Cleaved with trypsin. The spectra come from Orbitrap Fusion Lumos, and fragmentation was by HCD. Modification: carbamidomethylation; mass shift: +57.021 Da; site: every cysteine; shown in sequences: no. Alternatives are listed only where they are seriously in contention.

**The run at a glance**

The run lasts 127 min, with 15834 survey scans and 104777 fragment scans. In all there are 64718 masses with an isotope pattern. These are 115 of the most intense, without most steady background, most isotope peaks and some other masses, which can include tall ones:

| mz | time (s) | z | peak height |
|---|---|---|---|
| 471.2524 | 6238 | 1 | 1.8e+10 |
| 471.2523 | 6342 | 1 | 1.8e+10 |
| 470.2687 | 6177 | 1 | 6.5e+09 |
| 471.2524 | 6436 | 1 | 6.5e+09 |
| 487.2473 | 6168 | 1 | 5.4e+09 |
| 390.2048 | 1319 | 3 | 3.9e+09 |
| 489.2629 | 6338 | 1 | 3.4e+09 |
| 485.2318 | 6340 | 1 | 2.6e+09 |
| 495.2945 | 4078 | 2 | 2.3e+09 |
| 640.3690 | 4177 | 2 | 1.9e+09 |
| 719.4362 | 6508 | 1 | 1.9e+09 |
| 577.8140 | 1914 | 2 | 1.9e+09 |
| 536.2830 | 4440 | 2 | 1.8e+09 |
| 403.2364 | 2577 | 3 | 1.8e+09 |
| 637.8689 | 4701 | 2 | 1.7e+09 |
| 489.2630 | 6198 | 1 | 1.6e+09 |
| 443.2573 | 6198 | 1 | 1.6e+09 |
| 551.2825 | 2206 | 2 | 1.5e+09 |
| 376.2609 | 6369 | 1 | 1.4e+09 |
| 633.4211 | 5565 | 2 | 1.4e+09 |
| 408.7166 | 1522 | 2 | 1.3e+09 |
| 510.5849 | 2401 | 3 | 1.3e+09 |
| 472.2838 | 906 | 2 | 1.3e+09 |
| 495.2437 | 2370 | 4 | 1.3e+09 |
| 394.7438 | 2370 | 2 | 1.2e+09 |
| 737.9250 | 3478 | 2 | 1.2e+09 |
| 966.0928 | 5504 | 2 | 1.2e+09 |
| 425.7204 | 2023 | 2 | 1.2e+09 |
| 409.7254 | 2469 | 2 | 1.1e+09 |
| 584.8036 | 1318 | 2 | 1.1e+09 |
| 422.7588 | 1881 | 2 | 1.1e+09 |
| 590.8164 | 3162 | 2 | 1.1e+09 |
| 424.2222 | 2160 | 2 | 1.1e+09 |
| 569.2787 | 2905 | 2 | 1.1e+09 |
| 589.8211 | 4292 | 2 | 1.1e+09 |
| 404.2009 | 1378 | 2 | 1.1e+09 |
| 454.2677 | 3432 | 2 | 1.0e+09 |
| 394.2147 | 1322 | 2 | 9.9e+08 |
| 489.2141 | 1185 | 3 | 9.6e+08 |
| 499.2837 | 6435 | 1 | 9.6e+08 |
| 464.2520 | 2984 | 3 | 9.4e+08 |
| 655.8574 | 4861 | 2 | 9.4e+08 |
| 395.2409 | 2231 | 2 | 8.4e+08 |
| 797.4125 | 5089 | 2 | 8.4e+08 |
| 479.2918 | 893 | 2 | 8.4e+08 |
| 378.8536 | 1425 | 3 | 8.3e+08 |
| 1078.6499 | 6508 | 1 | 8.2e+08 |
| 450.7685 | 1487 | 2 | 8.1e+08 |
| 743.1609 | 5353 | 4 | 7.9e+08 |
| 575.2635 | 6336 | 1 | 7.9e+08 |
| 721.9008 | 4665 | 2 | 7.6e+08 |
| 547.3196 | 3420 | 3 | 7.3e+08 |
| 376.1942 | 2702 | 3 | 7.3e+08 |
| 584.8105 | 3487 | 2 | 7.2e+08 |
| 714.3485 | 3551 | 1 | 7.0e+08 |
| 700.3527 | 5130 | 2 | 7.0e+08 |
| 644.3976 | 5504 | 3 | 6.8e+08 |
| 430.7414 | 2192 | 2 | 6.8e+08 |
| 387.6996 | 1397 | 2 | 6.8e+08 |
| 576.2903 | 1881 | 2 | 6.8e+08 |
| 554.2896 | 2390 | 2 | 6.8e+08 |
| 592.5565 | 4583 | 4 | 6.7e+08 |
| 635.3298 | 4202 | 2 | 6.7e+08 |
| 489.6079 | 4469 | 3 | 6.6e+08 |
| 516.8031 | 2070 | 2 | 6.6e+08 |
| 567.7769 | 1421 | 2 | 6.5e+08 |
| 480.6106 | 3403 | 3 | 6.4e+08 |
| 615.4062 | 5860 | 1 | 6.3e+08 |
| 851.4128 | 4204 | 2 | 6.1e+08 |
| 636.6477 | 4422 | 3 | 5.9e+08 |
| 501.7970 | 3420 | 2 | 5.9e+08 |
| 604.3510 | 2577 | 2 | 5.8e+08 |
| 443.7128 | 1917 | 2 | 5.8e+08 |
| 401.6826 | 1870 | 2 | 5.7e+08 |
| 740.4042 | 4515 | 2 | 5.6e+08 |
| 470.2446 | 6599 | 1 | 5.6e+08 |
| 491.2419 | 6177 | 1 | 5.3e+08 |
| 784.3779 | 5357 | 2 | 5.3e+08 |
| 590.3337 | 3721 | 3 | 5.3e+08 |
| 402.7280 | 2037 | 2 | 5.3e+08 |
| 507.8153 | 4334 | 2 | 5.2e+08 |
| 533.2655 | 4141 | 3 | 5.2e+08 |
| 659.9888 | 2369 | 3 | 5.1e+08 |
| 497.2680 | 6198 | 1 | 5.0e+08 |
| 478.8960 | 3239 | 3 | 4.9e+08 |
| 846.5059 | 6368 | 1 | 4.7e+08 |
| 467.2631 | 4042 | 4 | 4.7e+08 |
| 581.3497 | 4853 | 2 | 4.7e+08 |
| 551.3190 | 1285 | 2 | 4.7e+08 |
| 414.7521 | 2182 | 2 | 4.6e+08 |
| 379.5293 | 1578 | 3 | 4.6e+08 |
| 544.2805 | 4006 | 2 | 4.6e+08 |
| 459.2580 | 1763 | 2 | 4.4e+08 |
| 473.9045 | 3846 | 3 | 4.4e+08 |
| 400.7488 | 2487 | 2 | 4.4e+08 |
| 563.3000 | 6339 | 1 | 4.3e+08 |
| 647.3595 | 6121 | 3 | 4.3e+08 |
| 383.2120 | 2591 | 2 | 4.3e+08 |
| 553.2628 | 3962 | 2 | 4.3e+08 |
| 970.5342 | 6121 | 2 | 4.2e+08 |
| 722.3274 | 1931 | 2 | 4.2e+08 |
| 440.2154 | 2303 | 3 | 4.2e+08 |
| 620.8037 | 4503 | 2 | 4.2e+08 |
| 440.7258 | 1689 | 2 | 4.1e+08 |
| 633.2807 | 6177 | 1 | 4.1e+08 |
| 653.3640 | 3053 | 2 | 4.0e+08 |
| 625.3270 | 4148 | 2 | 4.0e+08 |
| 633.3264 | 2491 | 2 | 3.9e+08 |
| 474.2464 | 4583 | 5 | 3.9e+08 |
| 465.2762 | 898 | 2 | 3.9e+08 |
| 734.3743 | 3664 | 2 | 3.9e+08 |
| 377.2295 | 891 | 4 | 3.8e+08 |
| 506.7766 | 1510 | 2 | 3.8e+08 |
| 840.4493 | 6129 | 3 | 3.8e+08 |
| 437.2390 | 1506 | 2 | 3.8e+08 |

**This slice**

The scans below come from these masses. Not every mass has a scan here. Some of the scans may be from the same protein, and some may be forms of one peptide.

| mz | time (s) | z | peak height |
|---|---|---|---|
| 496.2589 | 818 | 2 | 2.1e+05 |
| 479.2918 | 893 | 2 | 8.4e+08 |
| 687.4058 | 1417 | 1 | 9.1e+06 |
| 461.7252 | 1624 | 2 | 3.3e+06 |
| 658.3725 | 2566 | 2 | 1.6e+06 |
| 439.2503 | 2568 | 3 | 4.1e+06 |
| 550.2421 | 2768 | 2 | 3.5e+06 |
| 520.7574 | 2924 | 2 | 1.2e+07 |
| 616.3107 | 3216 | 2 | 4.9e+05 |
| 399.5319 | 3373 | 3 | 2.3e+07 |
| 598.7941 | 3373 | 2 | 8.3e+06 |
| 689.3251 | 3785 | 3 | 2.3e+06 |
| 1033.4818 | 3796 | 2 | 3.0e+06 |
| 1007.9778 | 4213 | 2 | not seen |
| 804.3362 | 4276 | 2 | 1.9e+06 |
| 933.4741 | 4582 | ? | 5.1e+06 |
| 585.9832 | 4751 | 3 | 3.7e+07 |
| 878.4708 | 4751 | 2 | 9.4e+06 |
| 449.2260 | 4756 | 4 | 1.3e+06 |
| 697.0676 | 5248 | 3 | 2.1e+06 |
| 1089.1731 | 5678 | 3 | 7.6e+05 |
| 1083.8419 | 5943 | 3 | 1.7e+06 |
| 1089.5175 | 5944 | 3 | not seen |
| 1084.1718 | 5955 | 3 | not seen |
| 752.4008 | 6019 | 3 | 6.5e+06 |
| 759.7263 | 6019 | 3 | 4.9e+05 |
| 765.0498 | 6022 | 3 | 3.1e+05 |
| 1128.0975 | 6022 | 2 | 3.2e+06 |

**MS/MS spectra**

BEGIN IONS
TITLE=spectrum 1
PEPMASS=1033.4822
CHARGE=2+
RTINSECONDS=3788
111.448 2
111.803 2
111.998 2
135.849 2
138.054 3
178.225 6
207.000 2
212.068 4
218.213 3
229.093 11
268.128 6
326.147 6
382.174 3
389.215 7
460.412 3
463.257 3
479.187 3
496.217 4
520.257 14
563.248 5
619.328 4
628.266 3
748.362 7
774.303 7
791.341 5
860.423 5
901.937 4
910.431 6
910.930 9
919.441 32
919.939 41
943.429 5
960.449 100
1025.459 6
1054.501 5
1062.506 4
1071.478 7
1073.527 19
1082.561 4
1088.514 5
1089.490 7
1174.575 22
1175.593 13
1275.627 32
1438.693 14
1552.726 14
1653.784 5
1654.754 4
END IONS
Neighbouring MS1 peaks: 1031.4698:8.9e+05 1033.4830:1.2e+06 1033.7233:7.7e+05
Putative peptide: NNPSTNYTTLPDEVMNQK
Match confidence: near certain, 99%
Next best: none found
Fragment annotation: 212.068 [b2-NH3]; 229.093 [b2]; 326.147 [b3]; 389.215 [y3]; 496.217 [b5-H2O]; 520.257 [y4]; 563.248 [int PSTNY]; 619.328 [y5]; 628.266 [b6]; 748.362 [y6]; 774.303 [b7-NH3]; 791.341 [b7]; 910.431 [y16-H2O++]; 910.930 [y16-NH3++]; 919.441 [y16++]; 919.939 [y16++ isotope]; 943.429 [y8-NH3]; 960.449 [y8]; 1073.527 [y9]; 1088.514 [b10-H2O]; 1089.490 [b10-NH3]; 1174.575 [y10]; 1275.627 [y11]; 1438.693 [y12]; 1552.726 [y13]; 1653.784 [y14]

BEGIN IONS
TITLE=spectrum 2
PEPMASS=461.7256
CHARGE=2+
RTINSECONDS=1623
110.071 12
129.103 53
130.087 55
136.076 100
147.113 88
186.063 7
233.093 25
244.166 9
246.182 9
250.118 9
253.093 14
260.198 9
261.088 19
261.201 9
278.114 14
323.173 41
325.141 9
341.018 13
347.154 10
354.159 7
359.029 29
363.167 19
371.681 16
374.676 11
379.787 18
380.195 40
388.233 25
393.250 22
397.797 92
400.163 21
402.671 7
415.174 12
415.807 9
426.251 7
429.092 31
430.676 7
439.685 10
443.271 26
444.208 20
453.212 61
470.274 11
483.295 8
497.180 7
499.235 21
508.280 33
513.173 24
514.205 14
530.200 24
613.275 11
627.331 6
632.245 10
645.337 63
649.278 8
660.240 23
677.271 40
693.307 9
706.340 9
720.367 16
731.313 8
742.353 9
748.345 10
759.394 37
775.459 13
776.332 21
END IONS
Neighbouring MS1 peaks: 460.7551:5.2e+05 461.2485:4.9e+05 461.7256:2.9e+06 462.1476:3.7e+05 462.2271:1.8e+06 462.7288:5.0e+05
Putative peptide: YNHDFVK
Match confidence: near certain, 99%
Next best: none found
Fragment annotation: 110.071 [imm(H)]; 129.103 [y1-H2O]; 130.087 [y1-NH3]; 136.076 [imm(Y)]; 147.113 [y1]; 246.182 [y2]; 250.118 [a2]; 253.093 [int HD]; 261.088 [b2-NH3]; 278.114 [b2]; 323.173 [y5++]; 371.681 [y6-NH3++]; 380.195 [y6++]; 393.250 [y3]; 400.163 [int HDF]; 415.174 [b3]; 453.212 [precursor-NH3++]; 499.235 [int HDFV]; 508.280 [y4]; 513.173 [b4-NH3]; 514.205 [int NHDF]; 530.200 [b4]; 627.331 [y5-H2O]; 645.337 [y5]; 649.278 [a5]; 660.240 [b5-NH3]; 677.271 [b5]; 742.353 [y6-NH3]; 748.345 [a6]; 776.332 [b6]

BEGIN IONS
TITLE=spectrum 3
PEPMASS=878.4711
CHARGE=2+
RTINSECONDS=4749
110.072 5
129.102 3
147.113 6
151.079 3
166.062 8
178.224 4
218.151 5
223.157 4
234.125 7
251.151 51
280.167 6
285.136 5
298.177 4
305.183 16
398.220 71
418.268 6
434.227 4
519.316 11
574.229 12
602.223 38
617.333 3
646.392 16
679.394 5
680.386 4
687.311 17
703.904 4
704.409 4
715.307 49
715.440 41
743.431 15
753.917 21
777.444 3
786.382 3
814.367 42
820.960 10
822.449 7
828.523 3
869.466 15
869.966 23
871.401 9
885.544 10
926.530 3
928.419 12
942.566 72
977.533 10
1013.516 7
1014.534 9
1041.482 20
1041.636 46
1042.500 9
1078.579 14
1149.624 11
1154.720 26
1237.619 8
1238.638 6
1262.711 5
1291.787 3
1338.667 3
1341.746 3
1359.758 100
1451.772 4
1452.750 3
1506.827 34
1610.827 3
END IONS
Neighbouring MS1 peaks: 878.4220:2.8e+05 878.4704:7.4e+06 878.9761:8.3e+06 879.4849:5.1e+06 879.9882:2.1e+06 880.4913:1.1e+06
Putative peptide: DSFDHLVGGIPVTLSAK
Match confidence: near certain, 99%
Next best: none found
Fragment annotation: 110.072 [imm(H)]; 129.102 [y1-H2O]; 147.113 [y1]; 218.151 [y2]; 280.167 [int PVT-H2O]; 298.177 [int PVT]; 305.183 [y3]; 418.268 [y4]; 519.316 [y5]; 574.229 [a5]; 602.223 [b5]; 646.392 [y13++]; 687.311 [a6]; 703.904 [y14++]; 704.409 [y14++ isotope]; 715.307 [b6]; 715.440 [y7]; 777.444 [y15++]; 820.960 [y16++]; 828.523 [y8]; 869.466 [precursor-H2O++]; 869.966 [precursor-NH3++]; 871.401 [b8]; 885.544 [y9]; 928.419 [b9]; 942.566 [y10]; 1041.636 [y11]; 1154.720 [y12]; 1237.619 [b12]; 1291.787 [y13]; 1338.667 [b13]; 1451.772 [b14]
Likely interfering peptide: IHFPLATYAPVISAEK, 2+, precursor 878.99. Ions: 251.151 [b2]; 398.220 [b3]; 434.227 [y4]; 679.394 [b6]; 743.431 [y7]; 977.533 [y9]; 1078.579 [y10]; 1149.624 [y11]; 1262.711 [y12]; 1359.758 [y13]; 1506.827 [y14]

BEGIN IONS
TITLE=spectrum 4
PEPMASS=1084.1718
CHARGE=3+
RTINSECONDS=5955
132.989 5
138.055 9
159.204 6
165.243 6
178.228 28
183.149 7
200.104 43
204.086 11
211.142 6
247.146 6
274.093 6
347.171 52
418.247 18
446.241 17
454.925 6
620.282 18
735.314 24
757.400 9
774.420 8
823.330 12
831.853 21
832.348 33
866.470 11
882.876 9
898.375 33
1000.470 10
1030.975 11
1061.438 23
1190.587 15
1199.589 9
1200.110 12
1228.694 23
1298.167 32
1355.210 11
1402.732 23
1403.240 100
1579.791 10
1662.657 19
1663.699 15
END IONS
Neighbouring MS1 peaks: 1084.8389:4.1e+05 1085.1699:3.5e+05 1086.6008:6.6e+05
Putative peptide: TAGFGINILGMDPLSTPFDNQYYN(+0.98)GLCDR
Match confidence: very likely, 90%
Next best: none found
Fragment annotation: 620.282 [y5]; 735.314 [y6]; 757.400 [b8-NH3]; 774.420 [b8]; 823.330 [y13-NH3++]; 831.853 [y13++]; 832.348 [y13++ isotope]; 898.375 [y7]; 1030.975 [y17++]; 1061.438 [y8]; 1190.587 [b12]; 1662.657 [y13]

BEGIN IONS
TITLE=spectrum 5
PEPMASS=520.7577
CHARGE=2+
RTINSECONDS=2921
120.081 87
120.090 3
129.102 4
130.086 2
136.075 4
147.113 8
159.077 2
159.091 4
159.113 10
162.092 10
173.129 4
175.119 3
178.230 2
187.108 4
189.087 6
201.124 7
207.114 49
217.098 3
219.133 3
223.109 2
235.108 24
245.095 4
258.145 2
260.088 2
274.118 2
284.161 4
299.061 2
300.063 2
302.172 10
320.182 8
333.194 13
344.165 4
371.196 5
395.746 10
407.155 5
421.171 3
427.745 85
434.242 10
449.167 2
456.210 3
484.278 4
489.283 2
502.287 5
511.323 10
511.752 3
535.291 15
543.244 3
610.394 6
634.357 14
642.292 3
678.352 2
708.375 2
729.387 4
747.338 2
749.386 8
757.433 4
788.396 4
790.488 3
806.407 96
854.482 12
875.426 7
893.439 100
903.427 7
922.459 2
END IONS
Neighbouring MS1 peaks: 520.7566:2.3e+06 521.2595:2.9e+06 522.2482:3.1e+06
Putative peptide: FSGDVTTWK
Match confidence: near certain, 99%
Next best: none found
Fragment annotation: 120.081 [imm(F)]; 129.102 [y1-H2O]; 130.086 [y1-NH3]; 147.113 [y1]; 159.091 [imm(W)]; 173.129 [int VT-CO]; 201.124 [int VT]; 207.114 [a2]; 217.098 [b2-H2O]; 235.108 [b2]; 260.088 [int SGD]; 274.118 [b3-H2O]; 284.161 [int VTT-H2O]; 302.172 [int VTT]; 333.194 [y2]; 407.155 [b4]; 434.242 [y3]; 511.752 [precursor-H2O++]; 535.291 [y4]; 634.357 [y5]; 749.386 [y6]; 788.396 [y7-H2O]; 806.407 [y7]; 875.426 [y8-H2O]; 893.439 [y8]

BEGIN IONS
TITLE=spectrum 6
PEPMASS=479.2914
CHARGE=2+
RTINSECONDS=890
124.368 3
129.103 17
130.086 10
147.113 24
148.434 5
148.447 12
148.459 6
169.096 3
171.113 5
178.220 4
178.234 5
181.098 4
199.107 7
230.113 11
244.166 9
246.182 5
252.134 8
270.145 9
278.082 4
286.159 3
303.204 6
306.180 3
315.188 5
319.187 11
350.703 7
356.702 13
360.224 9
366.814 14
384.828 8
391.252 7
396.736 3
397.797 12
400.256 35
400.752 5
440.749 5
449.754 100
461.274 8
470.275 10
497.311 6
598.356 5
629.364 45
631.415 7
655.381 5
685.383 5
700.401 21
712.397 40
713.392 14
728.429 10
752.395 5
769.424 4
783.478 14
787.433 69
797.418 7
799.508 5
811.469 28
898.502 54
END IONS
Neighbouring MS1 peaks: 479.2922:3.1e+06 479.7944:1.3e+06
Putative peptide: KTAPSIGGVK
Match confidence: near certain, 99%
Next best: none found
Fragment annotation: 129.103 [y1-H2O]; 130.086 [y1-NH3]; 147.113 [y1]; 246.182 [y2]; 252.134 [int TAP-H2O]; 270.145 [int TAP]; 303.204 [y3]; 319.187 [b7-H2O++]; 356.702 [b8++]; 360.224 [y4]; 598.356 [b6]; 655.381 [b7]; 712.397 [b8]; 728.429 [y8]; 783.478 [a9]; 811.469 [b9]

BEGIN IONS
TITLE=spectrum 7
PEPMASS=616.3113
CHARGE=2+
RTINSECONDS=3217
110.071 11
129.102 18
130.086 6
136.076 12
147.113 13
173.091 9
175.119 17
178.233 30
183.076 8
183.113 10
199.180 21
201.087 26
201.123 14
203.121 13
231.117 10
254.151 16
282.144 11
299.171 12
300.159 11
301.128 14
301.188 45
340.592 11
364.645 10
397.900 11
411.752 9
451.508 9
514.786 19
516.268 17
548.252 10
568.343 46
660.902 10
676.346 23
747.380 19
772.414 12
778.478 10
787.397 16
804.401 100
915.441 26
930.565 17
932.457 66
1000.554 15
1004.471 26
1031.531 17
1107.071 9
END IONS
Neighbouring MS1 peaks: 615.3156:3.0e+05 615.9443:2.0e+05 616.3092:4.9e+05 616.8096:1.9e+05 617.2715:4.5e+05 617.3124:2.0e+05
Putative peptide: EAVQGASDLWR
Match confidence: near certain, 99%
Next best: none found
Fragment annotation: 173.091 [a2]; 175.119 [y1]; 183.076 [b2-H2O]; 201.087 [b2]; 282.144 [b3-H2O]; 299.171 [int AVQ]; 300.159 [b3]; 516.268 [y9++]; 676.346 [y5]; 747.380 [y6]; 804.401 [y7]; 915.441 [y8-NH3]; 932.457 [y8]; 1031.531 [y9]

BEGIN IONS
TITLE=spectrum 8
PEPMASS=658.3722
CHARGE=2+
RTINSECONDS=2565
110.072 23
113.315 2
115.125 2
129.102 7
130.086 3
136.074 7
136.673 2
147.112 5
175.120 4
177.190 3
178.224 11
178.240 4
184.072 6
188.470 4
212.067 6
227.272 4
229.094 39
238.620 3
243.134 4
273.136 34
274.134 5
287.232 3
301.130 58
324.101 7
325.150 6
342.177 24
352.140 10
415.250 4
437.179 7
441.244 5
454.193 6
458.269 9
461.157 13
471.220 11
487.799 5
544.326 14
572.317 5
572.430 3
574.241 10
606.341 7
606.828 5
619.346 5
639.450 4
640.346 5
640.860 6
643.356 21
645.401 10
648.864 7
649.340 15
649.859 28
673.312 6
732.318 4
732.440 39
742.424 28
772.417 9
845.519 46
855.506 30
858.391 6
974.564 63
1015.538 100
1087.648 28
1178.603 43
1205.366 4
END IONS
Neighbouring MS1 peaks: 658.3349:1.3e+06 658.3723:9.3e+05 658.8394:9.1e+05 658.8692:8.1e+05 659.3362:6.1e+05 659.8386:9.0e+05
Putative peptide: NNLELSTQLRK
Match confidence: near certain, 99%
Next best: none found
Fragment annotation: 129.102 [y1-H2O]; 130.086 [y1-NH3]; 147.112 [y1]; 212.067 [b2-NH3]; 229.094 [b2]; 325.150 [b3-NH3]; 342.177 [b3]; 454.193 [b4-NH3]; 471.220 [b4]; 544.326 [y9++]; 645.401 [y5]; 649.859 [precursor-NH3++]; 732.440 [y6]; 845.519 [y7]; 974.564 [y8]; 1087.648 [y9]
Likely interfering peptide: HYCIVANPVSR, 2+, precursor 658.33. Ions: 175.120 [y1]; 301.130 [b2]; 458.269 [y4]; 461.157 [b3]; 572.317 [y5]; 574.241 [b4]; 643.356 [y6]; 673.312 [b5]; 742.424 [y7]; 855.506 [y8]; 858.391 [b7]; 1015.538 [y9]; 1178.603 [y10]

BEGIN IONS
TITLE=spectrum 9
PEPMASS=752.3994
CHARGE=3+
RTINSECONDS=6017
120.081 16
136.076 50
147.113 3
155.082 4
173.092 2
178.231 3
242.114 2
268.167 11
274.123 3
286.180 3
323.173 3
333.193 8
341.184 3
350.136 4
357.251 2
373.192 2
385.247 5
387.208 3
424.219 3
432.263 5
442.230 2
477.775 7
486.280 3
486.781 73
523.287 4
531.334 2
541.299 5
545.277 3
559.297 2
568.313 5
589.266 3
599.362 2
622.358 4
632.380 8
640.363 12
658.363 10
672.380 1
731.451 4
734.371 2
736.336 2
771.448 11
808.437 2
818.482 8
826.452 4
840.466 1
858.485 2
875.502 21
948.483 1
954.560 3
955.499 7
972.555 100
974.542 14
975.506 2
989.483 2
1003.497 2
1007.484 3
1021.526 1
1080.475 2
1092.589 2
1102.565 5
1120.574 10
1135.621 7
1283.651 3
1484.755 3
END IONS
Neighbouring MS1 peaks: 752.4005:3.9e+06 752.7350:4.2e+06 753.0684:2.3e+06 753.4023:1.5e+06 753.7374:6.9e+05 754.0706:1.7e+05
Putative peptide: ATLVCLISDFYPGSVTVVWK
Match confidence: near certain, 99%
Next best: none found
Fragment annotation: 120.081 [imm(F)]; 136.076 [imm(Y)]; 147.113 [y1]; 155.082 [b2-H2O]; 173.092 [b2]; 242.114 [int PGS]; 268.167 [b3-H2O]; 274.123 [int CL]; 286.180 [b3]; 333.193 [y2]; 341.184 [int PGSV]; 350.136 [int SDF]; 357.251 [a4]; 373.192 [int LVC]; 385.247 [b4]; 387.208 [int CLI]; 432.263 [y3]; 442.230 [int PGSVT]; 477.775 [y9-H2O++]; 486.280 [int LVCL]; 486.781 [y9++]; 531.334 [y4]; 541.299 [int PGSVTV]; 545.277 [b5]; 568.313 [y10++]; 632.380 [y5]; 658.363 [b6]; 731.451 [y6]; 734.371 [y13-NH3++]; 771.448 [b7]; 818.482 [y7]; 840.466 [b8-H2O]; 858.485 [b8]; 875.502 [y8]; 955.499 [b9-H2O]; 972.555 [y9]; 1092.589 [y19++]; 1102.565 [b10-H2O]; 1120.574 [b10]; 1135.621 [y10]; 1283.651 [b11]; 1484.755 [y13]

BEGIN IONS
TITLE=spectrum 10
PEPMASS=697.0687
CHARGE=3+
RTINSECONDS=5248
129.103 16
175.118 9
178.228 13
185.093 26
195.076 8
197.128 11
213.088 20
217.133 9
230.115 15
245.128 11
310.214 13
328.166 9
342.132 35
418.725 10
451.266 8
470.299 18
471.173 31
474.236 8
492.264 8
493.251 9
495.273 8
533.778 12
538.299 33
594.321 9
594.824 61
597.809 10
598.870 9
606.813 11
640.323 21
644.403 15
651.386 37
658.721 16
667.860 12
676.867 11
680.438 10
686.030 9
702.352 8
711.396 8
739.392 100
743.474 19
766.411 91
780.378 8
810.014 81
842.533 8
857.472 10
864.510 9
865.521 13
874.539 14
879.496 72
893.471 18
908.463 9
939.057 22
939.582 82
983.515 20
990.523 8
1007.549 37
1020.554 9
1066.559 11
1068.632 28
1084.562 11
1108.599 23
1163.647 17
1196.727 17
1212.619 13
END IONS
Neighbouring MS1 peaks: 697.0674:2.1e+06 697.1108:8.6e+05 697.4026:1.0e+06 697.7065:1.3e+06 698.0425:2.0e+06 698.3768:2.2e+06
Putative peptide: DPEEPVLLKEPVVLALAEK
Match confidence: near certain, 99%
Next best: none found
Fragment annotation: 129.103 [y1-H2O]; 185.093 [a2]; 195.076 [b2-H2O]; 213.088 [b2]; 310.214 [int PVL]; 342.132 [b3]; 470.299 [y9++]; 471.173 [b4]; 598.870 [y11++]; 644.403 [y6]; 658.721 [y18+++]; 680.438 [int PVLLKE]; 743.474 [y7]; 780.378 [b7]; 810.014 [y15++]; 842.533 [y8]; 865.521 [y16-H2O++]; 874.539 [y16++]; 893.471 [b8]; 939.057 [y17++]; 939.582 [y9]; 1068.632 [y10]; 1196.727 [y11]
Likely interfering peptide: LNQHFVPFTQLDLSYLR, 3+, precursor 697.71. Ions: 175.118 [y1]; 451.266 [y3]; 493.251 [b4]; 538.299 [y4]; 640.323 [b5]; 651.386 [y5]; 739.392 [b6]; 766.411 [y6]; 879.496 [y7]; 983.515 [b8]; 1007.549 [y8]; 1084.562 [b9]; 1108.599 [y9]; 1212.619 [b10]

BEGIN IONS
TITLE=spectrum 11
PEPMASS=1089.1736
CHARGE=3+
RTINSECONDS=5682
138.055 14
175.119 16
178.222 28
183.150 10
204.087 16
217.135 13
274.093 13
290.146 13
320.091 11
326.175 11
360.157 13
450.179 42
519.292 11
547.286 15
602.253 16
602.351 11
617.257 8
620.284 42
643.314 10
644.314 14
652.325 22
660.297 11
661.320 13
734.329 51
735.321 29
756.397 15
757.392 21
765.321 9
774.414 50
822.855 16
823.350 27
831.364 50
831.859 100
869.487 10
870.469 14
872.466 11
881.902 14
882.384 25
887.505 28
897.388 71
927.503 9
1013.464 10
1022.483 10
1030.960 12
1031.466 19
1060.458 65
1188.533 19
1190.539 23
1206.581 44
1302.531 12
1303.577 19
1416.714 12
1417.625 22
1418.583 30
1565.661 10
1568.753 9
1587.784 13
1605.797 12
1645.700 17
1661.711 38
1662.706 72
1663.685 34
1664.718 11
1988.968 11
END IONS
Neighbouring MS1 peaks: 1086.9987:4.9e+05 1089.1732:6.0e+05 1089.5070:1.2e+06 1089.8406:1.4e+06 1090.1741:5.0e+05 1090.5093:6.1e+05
Putative peptide: TAGFGINILGM(+15.99)DPLSTPFDNQYYNGLCDR
Match confidence: near certain, 99%
Next best: none found
Fragment annotation: 175.119 [y1]; 290.146 [y2]; 320.091 [int GM(+15.99)D]; 360.157 [int PFD]; 450.179 [y3]; 519.292 [a6]; 547.286 [b6]; 620.284 [y5]; 643.314 [b7-H2O]; 644.314 [b7-NH3]; 661.320 [b7]; 734.329 [y6]; 756.397 [b8-H2O]; 757.392 [b8-NH3]; 765.321 [int PFDNQY]; 774.414 [b8]; 822.855 [y13-NH3++]; 823.350 [y13-NH3++ isotope]; 831.364 [y13++]; 831.859 [y13++ isotope]; 869.487 [b9-H2O]; 870.469 [b9-NH3]; 887.505 [b9]; 897.388 [y7]; 927.503 [b10-NH3]; 1060.458 [y8]; 1188.533 [y9]; 1206.581 [b12]; 1302.531 [y10]; 1416.714 [b14]; 1587.784 [b16-NH3]; 1661.711 [y13]; 1662.706 [y13 isotope]

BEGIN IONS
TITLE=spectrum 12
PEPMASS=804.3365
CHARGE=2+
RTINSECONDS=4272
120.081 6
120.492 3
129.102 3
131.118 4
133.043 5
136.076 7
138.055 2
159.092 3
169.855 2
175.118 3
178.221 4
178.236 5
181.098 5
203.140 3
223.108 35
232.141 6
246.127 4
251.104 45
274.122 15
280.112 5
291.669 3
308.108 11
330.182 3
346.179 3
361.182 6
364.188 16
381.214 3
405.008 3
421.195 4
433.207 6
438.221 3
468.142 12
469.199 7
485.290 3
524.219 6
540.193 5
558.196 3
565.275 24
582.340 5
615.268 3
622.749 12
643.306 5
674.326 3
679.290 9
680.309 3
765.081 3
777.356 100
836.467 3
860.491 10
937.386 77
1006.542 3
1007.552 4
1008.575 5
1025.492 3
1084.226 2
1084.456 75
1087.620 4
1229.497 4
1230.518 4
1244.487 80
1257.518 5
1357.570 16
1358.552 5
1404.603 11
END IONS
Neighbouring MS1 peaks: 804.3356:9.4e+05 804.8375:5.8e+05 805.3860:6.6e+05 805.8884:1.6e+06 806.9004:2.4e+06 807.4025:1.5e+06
Putative peptide: SYICFCPDGFEGR
Match confidence: near certain, 99%
Next best: none found
Fragment annotation: 120.081 [imm(F)]; 133.043 [imm(C(cam))]; 136.076 [imm(Y)]; 175.118 [y1]; 223.108 [a2]; 232.141 [y2]; 246.127 [int IC-CO]; 251.104 [b2]; 274.122 [int IC]; 280.112 [int CF-CO]; 308.108 [int CF]; 346.179 [b3-H2O]; 361.182 [y3]; 364.188 [b3]; 421.195 [int ICF]; 468.142 [int CFC]; 469.199 [y8++]; 524.219 [b4]; 565.275 [y5]; 622.749 [y10++]; 679.290 [y11++]; 680.309 [y6]; 777.356 [y7]; 937.386 [y8]; 1084.456 [y9]; 1244.487 [y10]; 1357.570 [y11]

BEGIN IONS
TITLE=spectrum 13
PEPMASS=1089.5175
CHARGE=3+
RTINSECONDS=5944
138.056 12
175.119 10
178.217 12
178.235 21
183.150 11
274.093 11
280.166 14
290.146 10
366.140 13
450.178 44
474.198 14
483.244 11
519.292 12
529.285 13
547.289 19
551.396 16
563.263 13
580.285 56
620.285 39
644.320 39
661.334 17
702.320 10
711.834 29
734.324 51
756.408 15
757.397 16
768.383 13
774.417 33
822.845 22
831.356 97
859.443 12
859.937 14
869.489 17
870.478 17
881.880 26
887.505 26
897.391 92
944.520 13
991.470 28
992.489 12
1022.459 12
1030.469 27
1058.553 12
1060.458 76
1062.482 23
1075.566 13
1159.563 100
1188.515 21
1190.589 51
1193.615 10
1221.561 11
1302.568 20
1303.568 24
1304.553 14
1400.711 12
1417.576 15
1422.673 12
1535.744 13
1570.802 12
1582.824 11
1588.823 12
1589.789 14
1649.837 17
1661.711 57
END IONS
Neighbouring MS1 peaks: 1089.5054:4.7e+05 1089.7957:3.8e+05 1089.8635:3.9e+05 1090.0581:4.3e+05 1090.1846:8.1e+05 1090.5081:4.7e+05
Putative peptide: TAGFGINILGM(+15.99)DPLSTPFDNQYYNGLCDR at M+1
Match confidence: likely, 80%
Next best: TAGFGINILGMDP(+15.99)LSTPFDNQYYNGLCDR at M+1 (long shot, 10%)
Fragment annotation, assuming the first: 175.119 [y1]; 290.146 [y2]; 450.178 [y3]; 474.198 [int PFDN]; 519.292 [a6]; 529.285 [b6-H2O]; 547.289 [b6]; 563.263 [y4]; 620.285 [y5]; 661.334 [b7]; 734.324 [y6]; 756.408 [b8-H2O]; 757.397 [b8-NH3]; 774.417 [b8]; 822.845 [y13-NH3++]; 831.356 [y13++]; 869.489 [b9-H2O]; 870.478 [b9-NH3]; 881.880 [y14++]; 887.505 [b9]; 897.391 [y7]; 944.520 [b10]; 1030.469 [y17++]; 1060.458 [y8]; 1188.515 [y9]; 1302.568 [y10]; 1303.568 [y10 isotope]; 1417.576 [y11]; 1661.711 [y13]

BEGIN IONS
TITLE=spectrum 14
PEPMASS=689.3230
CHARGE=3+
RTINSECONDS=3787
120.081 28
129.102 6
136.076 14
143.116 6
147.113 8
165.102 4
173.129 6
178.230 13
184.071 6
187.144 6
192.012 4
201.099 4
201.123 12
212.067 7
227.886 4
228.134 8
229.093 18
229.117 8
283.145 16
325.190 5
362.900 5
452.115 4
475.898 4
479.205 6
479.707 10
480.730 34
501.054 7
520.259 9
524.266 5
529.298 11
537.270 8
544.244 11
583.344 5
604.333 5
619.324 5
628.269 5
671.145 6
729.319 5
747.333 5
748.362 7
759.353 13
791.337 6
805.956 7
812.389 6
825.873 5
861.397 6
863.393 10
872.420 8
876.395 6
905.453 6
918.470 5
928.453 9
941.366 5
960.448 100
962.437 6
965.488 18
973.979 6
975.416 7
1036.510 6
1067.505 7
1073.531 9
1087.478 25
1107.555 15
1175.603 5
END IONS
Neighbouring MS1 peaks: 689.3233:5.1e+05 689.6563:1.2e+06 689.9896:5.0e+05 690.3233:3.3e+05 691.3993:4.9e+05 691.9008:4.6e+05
The same neutral mass as scan 1, in a different charge state and at about the same time. The peaks in common include that scan's b2, b6, b7, y4, y5, y6, y8 and y9.
Putative peptide: NNPSTNYTTLPDEVMNQK
Match confidence: near certain, 99%
Next best: none found
Fragment annotation: 129.102 [y1-H2O]; 136.076 [imm(Y)]; 147.113 [y1]; 201.099 [a2]; 212.067 [b2-NH3]; 229.093 [b2]; 480.730 [y8++]; 520.259 [y4]; 537.270 [y9++]; 619.324 [y5]; 628.269 [b6]; 748.362 [y6]; 791.337 [b7]; 863.393 [y7]; 960.448 [y8]; 975.416 [b9-H2O]; 1073.531 [y9]

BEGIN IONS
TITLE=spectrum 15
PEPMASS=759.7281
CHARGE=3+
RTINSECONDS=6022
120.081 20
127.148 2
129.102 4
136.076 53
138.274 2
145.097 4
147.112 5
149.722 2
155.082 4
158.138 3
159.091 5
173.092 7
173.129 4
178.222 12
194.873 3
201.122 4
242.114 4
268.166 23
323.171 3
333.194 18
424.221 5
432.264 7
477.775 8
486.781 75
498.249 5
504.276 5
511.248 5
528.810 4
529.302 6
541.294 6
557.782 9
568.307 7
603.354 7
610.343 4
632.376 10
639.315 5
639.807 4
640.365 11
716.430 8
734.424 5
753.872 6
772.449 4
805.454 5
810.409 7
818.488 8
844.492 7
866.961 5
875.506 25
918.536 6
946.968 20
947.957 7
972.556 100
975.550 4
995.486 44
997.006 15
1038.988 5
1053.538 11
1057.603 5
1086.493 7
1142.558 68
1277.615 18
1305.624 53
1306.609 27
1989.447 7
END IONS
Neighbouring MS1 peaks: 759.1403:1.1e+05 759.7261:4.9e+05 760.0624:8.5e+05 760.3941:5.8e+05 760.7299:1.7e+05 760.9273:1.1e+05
Against scan 9, the neutral mass is about 21.99 Da heavier. The peaks in common include scan 9's y2, y3, y5, y7, y8, y9, y9++ and y10++. Moved by the same mass: that scan's b10 to 1142.558, b11 to 1305.624.
Putative peptide: ATLVCLISDFYPGSVTVVWK + a sodium ion in place of a proton (+21.982 Da) (site open)
Match confidence: very likely, 90%
Next best: none found
Fragment annotation: 120.081 [imm(F)]; 129.102 [y1-H2O]; 136.076 [imm(Y)]; 145.097 [a2]; 147.112 [y1]; 155.082 [b2-H2O]; 159.091 [imm(W)]; 173.092 [b2]; 242.114 [int PGS]; 268.166 [b3-H2O]; 333.194 [y2]; 432.264 [y3]; 477.775 [y9-H2O++]; 486.781 [y9++]; 568.307 [y10++]; 632.376 [y5]; 753.872 [y13++]; 810.409 [y14++]; 818.488 [y7]; 866.961 [y15++]; 875.506 [y8]; 946.968 [y16++]; 972.556 [y9]; 995.486 [b9]; 1142.558 [b10]; 1305.624 [b11]

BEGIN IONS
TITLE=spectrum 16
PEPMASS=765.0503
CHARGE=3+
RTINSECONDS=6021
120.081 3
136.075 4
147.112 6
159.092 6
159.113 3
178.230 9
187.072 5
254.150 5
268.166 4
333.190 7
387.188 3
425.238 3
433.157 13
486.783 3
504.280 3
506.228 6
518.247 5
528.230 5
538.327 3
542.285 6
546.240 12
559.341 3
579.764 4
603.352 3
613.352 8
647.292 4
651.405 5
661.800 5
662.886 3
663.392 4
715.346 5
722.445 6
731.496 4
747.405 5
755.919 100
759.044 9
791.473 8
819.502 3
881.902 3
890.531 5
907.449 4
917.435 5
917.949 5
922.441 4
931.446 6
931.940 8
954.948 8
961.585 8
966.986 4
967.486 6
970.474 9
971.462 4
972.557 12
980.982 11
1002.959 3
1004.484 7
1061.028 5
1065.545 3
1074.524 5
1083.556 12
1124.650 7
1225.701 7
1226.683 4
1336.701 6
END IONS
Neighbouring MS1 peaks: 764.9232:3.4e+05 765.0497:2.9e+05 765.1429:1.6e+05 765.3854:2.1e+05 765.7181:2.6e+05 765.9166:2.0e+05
Putative peptide: ATLVCLISDFYPGSVTVVWK with a calcium ion in place of two protons (+37.947 Da); the site is not settled
Match confidence: toss-up, 40%
Next best: none found
Fragment annotation: 120.081 [imm(F)]; 136.075 [imm(Y)]; 147.112 [y1]; 159.092 [imm(W)]; 268.166 [b3-H2O]; 333.190 [y2]; 486.783 [y9++]; 759.044 [precursor-H2O+++]; 954.948 [y16++]; 972.557 [y9]; 1004.484 [y17++]; 1061.028 [y18++]

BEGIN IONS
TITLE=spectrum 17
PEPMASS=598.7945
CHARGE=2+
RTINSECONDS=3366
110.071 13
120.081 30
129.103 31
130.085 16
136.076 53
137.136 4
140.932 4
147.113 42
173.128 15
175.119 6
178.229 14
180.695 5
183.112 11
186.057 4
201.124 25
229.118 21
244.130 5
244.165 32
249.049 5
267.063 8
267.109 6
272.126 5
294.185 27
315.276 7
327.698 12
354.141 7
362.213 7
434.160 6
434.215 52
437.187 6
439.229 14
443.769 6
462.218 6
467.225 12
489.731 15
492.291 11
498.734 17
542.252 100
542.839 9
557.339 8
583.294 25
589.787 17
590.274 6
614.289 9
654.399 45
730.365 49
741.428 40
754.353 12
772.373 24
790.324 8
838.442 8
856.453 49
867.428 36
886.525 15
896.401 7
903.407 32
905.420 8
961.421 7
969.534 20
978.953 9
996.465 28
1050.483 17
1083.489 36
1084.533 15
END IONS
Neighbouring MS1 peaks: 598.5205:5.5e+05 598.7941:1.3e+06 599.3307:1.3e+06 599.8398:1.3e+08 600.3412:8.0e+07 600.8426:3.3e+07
Putative peptide: ISEHFSAMFK
Match confidence: near certain, 99%
Next best: none found
Fragment annotation: 110.071 [imm(H)]; 120.081 [imm(F)]; 129.103 [y1-H2O]; 130.085 [y1-NH3]; 147.113 [y1]; 173.128 [a2]; 183.112 [b2-H2O]; 201.124 [b2]; 267.109 [int EH]; 294.185 [y2]; 354.141 [int SEH]; 434.215 [y7++]; 437.187 [int FSAM]; 439.229 [a4]; 467.225 [b4]; 489.731 [y8-H2O++]; 498.734 [y8++]; 542.252 [y9++]; 583.294 [y5]; 589.787 [precursor-H2O++]; 590.274 [precursor-NH3++]; 614.289 [b5]; 730.365 [y6]; 754.353 [b7-H2O]; 772.373 [b7]; 867.428 [y7]; 903.407 [b8]; 996.465 [y8]; 1050.483 [b9]; 1083.489 [y9]

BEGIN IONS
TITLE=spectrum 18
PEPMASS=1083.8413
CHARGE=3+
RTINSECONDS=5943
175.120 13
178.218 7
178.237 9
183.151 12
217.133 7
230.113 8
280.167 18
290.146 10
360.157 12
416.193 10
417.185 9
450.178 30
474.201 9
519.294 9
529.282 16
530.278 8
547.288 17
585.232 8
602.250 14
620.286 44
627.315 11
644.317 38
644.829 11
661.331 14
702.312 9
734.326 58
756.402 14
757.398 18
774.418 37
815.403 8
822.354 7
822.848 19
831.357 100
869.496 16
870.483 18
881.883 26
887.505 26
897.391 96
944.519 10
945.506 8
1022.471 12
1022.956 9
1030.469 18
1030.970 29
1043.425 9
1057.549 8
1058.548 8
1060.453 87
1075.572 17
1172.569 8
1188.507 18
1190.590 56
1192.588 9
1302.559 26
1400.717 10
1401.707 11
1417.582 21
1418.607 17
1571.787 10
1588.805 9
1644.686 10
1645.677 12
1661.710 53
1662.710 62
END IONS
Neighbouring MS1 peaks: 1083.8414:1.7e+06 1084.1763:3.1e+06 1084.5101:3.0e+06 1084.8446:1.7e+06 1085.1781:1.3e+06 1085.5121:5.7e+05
Relative to scan 4, this peptide measures about 0.99 Da lighter. Recurring here: scan 4's b8, b12 and y5. Shifted by that mass, divided by the ion's charge: scan 4's y6 to 734.326, y7 to 897.391, y8 to 1060.453, y13++ to 831.357, y17++ to 1030.469.
Putative peptide: TAGFGINILGMDPLSTPFDNQYYNGLCDR
Match confidence: near certain, 99%
Next best: none found
Fragment annotation: 175.120 [y1]; 230.113 [b3]; 290.146 [y2]; 360.157 [int PFD]; 416.193 [b5-H2O]; 450.178 [y3]; 474.201 [int PFDN]; 519.294 [a6]; 529.282 [b6-H2O]; 547.288 [b6]; 620.286 [y5]; 661.331 [b7]; 734.326 [y6]; 756.402 [b8-H2O]; 757.398 [b8-NH3]; 774.418 [b8]; 822.354 [y13-H2O++]; 822.848 [y13-NH3++]; 831.357 [y13++]; 869.496 [b9-H2O]; 870.483 [b9-NH3]; 881.883 [y14++]; 887.505 [b9]; 897.391 [y7]; 944.519 [b10]; 1030.469 [y17++]; 1030.970 [y17++ isotope]; 1043.425 [y8-NH3]; 1057.549 [b11-H2O]; 1058.548 [b11-NH3]; 1060.453 [y8]; 1075.572 [b11]; 1172.569 [b12-H2O]; 1188.507 [y9]; 1190.590 [b12]; 1302.559 [y10]; 1400.717 [b14]; 1417.582 [y11]; 1571.787 [b16-NH3]; 1588.805 [b16]; 1644.686 [y13-NH3]; 1645.677 [y13-NH3 isotope]; 1661.710 [y13]; 1662.710 [y13 isotope]

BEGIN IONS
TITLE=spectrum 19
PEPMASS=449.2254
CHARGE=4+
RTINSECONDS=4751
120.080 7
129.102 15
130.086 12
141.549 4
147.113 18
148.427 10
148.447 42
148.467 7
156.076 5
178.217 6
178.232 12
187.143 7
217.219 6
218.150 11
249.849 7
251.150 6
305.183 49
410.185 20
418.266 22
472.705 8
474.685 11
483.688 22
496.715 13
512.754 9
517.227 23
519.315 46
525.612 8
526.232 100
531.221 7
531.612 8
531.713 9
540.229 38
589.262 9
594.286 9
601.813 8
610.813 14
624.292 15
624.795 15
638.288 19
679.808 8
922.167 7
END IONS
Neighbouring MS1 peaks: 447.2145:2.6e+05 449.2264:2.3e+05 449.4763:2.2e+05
Putative peptide: DSFDHLVGGIPVTLSAK, carrying a calcium ion in place of two protons (+37.947 Da) at an undetermined site
Match confidence: toss-up, 40%
Next best: none found
Fragment annotation: 120.080 [imm(F)]; 129.102 [y1-H2O]; 130.086 [y1-NH3]; 147.113 [y1]; 218.150 [y2]; 251.150 [int HL]; 305.183 [y3]; 418.266 [y4]; 474.685 [b9-H2O++]; 483.688 [b9++]; 519.315 [y5]; 531.221 [b10-H2O++]; 540.229 [b10++]; 638.288 [b12++]; 679.808 [b13-H2O++]

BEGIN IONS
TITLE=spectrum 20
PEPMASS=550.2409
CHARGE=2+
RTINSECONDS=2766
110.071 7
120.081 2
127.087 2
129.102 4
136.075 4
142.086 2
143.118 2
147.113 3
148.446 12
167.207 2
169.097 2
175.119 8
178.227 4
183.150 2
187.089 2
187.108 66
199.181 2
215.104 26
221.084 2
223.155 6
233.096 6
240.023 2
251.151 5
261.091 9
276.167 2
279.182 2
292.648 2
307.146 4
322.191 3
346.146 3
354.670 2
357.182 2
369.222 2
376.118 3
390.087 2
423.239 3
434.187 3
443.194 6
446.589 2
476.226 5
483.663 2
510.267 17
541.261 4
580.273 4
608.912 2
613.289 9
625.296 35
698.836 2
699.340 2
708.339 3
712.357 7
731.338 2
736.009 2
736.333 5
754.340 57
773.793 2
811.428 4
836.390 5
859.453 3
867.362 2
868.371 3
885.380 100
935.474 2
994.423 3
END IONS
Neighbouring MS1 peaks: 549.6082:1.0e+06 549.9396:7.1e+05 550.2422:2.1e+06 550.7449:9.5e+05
Putative peptide: DVMEDSFTR
Match confidence: near certain, 99%
Next best: none found
Fragment annotation: 120.081 [imm(F)]; 175.119 [y1]; 187.108 [a2]; 215.104 [b2]; 233.096 [int ME-CO]; 261.091 [int ME]; 276.167 [y2]; 346.146 [b3]; 376.118 [int MED]; 423.239 [y3]; 434.187 [y7-H2O++]; 443.194 [y7++]; 510.267 [y4]; 625.296 [y5]; 736.333 [y6-H2O]; 754.340 [y6]; 867.362 [y7-H2O]; 868.371 [y7-H2O isotope]; 885.380 [y7]

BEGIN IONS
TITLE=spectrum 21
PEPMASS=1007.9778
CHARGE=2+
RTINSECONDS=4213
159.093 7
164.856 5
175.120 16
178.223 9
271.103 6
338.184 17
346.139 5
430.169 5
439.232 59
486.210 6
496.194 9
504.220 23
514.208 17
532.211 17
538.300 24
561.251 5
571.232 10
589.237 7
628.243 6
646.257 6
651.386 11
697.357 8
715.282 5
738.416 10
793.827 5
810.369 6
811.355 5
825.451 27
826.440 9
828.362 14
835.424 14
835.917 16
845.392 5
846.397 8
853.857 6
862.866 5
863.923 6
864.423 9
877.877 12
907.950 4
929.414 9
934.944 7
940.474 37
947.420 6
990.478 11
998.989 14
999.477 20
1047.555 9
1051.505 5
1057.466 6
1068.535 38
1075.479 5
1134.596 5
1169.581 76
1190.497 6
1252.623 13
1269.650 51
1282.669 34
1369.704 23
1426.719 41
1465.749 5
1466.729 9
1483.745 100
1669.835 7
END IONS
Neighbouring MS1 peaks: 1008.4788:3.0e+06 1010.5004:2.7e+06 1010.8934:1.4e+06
Putative peptide: GGSSGWGGSLTQDSSLVTYR
Match confidence: near certain, 99%
Next best: none found
Fragment annotation: 159.093 [imm(W)]; 175.120 [y1]; 271.103 [b4-H2O]; 338.184 [y2]; 346.139 [b5]; 439.232 [y3]; 504.220 [a6]; 514.208 [b6-H2O]; 532.211 [b6]; 538.300 [y4]; 571.232 [b7-H2O]; 589.237 [b7]; 628.243 [b8-H2O]; 646.257 [b8]; 651.386 [y5]; 715.282 [b9-H2O]; 738.416 [y6]; 825.451 [y7]; 828.362 [b10-H2O]; 835.424 [y15++]; 863.923 [y16++]; 864.423 [y16++ isotope]; 929.414 [b11-H2O]; 940.474 [y8]; 947.420 [b11]; 998.989 [precursor-H2O++]; 999.477 [precursor-NH3++]; 1051.505 [y9-NH3]; 1057.466 [b12-H2O]; 1068.535 [y9]; 1075.479 [b12]; 1169.581 [y10]; 1190.497 [b13]; 1282.669 [y11]; 1369.704 [y12]; 1426.719 [y13]; 1465.749 [y14-H2O]; 1466.729 [y14-NH3]; 1483.745 [y14]; 1669.835 [y15]

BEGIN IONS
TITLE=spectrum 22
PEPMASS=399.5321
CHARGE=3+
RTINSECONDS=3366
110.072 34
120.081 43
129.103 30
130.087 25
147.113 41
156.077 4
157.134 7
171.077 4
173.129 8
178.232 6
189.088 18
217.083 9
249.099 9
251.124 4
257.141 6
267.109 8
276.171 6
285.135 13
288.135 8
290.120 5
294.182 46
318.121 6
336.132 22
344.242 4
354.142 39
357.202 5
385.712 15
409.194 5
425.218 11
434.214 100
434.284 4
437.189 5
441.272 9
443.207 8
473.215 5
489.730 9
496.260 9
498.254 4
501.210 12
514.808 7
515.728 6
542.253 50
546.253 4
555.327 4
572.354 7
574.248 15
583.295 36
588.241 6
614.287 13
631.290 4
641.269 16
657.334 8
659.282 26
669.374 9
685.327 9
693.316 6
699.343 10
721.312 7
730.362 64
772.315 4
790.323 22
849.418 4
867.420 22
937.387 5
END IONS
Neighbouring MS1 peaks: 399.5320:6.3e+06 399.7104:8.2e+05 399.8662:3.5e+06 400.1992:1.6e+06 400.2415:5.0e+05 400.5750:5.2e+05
Same neutral mass as scan 17, at another charge and at about the same time. Shared peaks include that scan's y1, y2, y5, y6, y7, y7++ and y9++.
Putative peptide: ISEHFSAMFK
Match confidence: near certain, 99%
Next best: none found
Fragment annotation: 110.072 [imm(H)]; 120.081 [imm(F)]; 129.103 [y1-H2O]; 130.087 [y1-NH3]; 147.113 [y1]; 173.129 [a2]; 189.088 [int SE-CO]; 217.083 [int SE]; 249.099 [int EH-H2O]; 257.141 [int HF-CO]; 267.109 [int EH]; 276.171 [y2-H2O]; 285.135 [int HF]; 290.120 [int SAM]; 294.182 [y2]; 336.132 [int SEH-H2O]; 354.142 [int SEH]; 434.214 [y7++]; 437.189 [int FSAM]; 443.207 [int HFSA]; 489.730 [y8-H2O++]; 496.260 [y4]; 501.210 [int SEHF]; 542.253 [y9++]; 583.295 [y5]; 730.362 [y6]; 849.418 [y7-H2O]; 867.420 [y7]

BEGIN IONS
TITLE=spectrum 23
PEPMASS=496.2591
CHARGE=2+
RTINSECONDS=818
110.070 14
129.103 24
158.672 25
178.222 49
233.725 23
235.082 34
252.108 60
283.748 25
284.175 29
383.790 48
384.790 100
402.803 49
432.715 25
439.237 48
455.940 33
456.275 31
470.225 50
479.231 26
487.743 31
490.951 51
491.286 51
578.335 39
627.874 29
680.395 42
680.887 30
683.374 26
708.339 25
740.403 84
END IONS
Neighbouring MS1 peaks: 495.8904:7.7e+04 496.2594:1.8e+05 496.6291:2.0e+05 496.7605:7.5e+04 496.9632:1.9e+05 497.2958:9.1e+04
Putative peptide: NHGINTAHK
Match confidence: near certain, 98%
Next best: none found
Fragment annotation: 110.070 [imm(H)]; 129.103 [y1-H2O]; 235.082 [b2-NH3]; 252.108 [b2]; 284.175 [y2]; 439.237 [y8++]; 487.743 [precursor-NH3++]; 683.374 [y6]; 708.339 [b7]; 740.403 [y7]

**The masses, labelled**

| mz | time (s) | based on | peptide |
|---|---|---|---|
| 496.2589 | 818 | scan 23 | NHGINTAHK |
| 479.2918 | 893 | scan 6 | KTAPSIGGVK |
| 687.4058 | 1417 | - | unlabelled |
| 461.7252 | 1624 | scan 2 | YNHDFVK |
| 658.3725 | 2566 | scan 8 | NNLELSTQLRK |
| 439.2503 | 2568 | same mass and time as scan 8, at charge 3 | NNLELSTQLRK |
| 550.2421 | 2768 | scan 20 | DVMEDSFTR |
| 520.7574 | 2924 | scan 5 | FSGDVTTWK |
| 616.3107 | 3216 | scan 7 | EAVQGASDLWR |
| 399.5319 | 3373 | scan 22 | ISEHFSAMFK |
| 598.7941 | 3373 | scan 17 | ISEHFSAMFK |
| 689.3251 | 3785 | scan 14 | NNPSTNYTTLPDEVMNQK |
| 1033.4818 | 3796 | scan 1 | NNPSTNYTTLPDEVMNQK |
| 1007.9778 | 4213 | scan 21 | GGSSGWGGSLTQDSSLVTYR |
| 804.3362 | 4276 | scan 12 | SYICFCPDGFEGR |
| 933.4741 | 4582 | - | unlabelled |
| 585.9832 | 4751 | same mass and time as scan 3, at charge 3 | DSFDHLVGGIPVTLSAK |
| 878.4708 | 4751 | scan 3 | DSFDHLVGGIPVTLSAK |
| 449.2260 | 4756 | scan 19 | DSFDHLVGGIPVTLSAK with a calcium ion in place of two protons (+37.947 Da) (unlocalised) (only a guess) |
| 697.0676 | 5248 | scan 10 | DPEEPVLLKEPVVLALAEK |
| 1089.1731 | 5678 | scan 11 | TAGFGINILGM(+15.99)DPLSTPFDNQYYNGLCDR |
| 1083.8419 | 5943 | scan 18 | TAGFGINILGMDPLSTPFDNQYYNGLCDR |
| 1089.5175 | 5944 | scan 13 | TAGFGINILGM(+15.99)DPLSTPFDNQYYNGLCDR at M+1 (site uncertain) |
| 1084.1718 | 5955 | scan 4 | TAGFGINILGMDPLSTPFDNQYYN(+0.98)GLCDR |
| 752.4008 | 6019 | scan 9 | ATLVCLISDFYPGSVTVVWK |
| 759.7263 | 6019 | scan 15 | ATLVCLISDFYPGSVTVVWK with a sodium ion in place of a proton (+21.982 Da); the site is not settled |
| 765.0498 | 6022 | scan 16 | ATLVCLISDFYPGSVTVVWK + a calcium ion in place of two protons (+37.947 Da) (site open) (only a guess) |
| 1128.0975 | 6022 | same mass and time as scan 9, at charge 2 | ATLVCLISDFYPGSVTVVWK |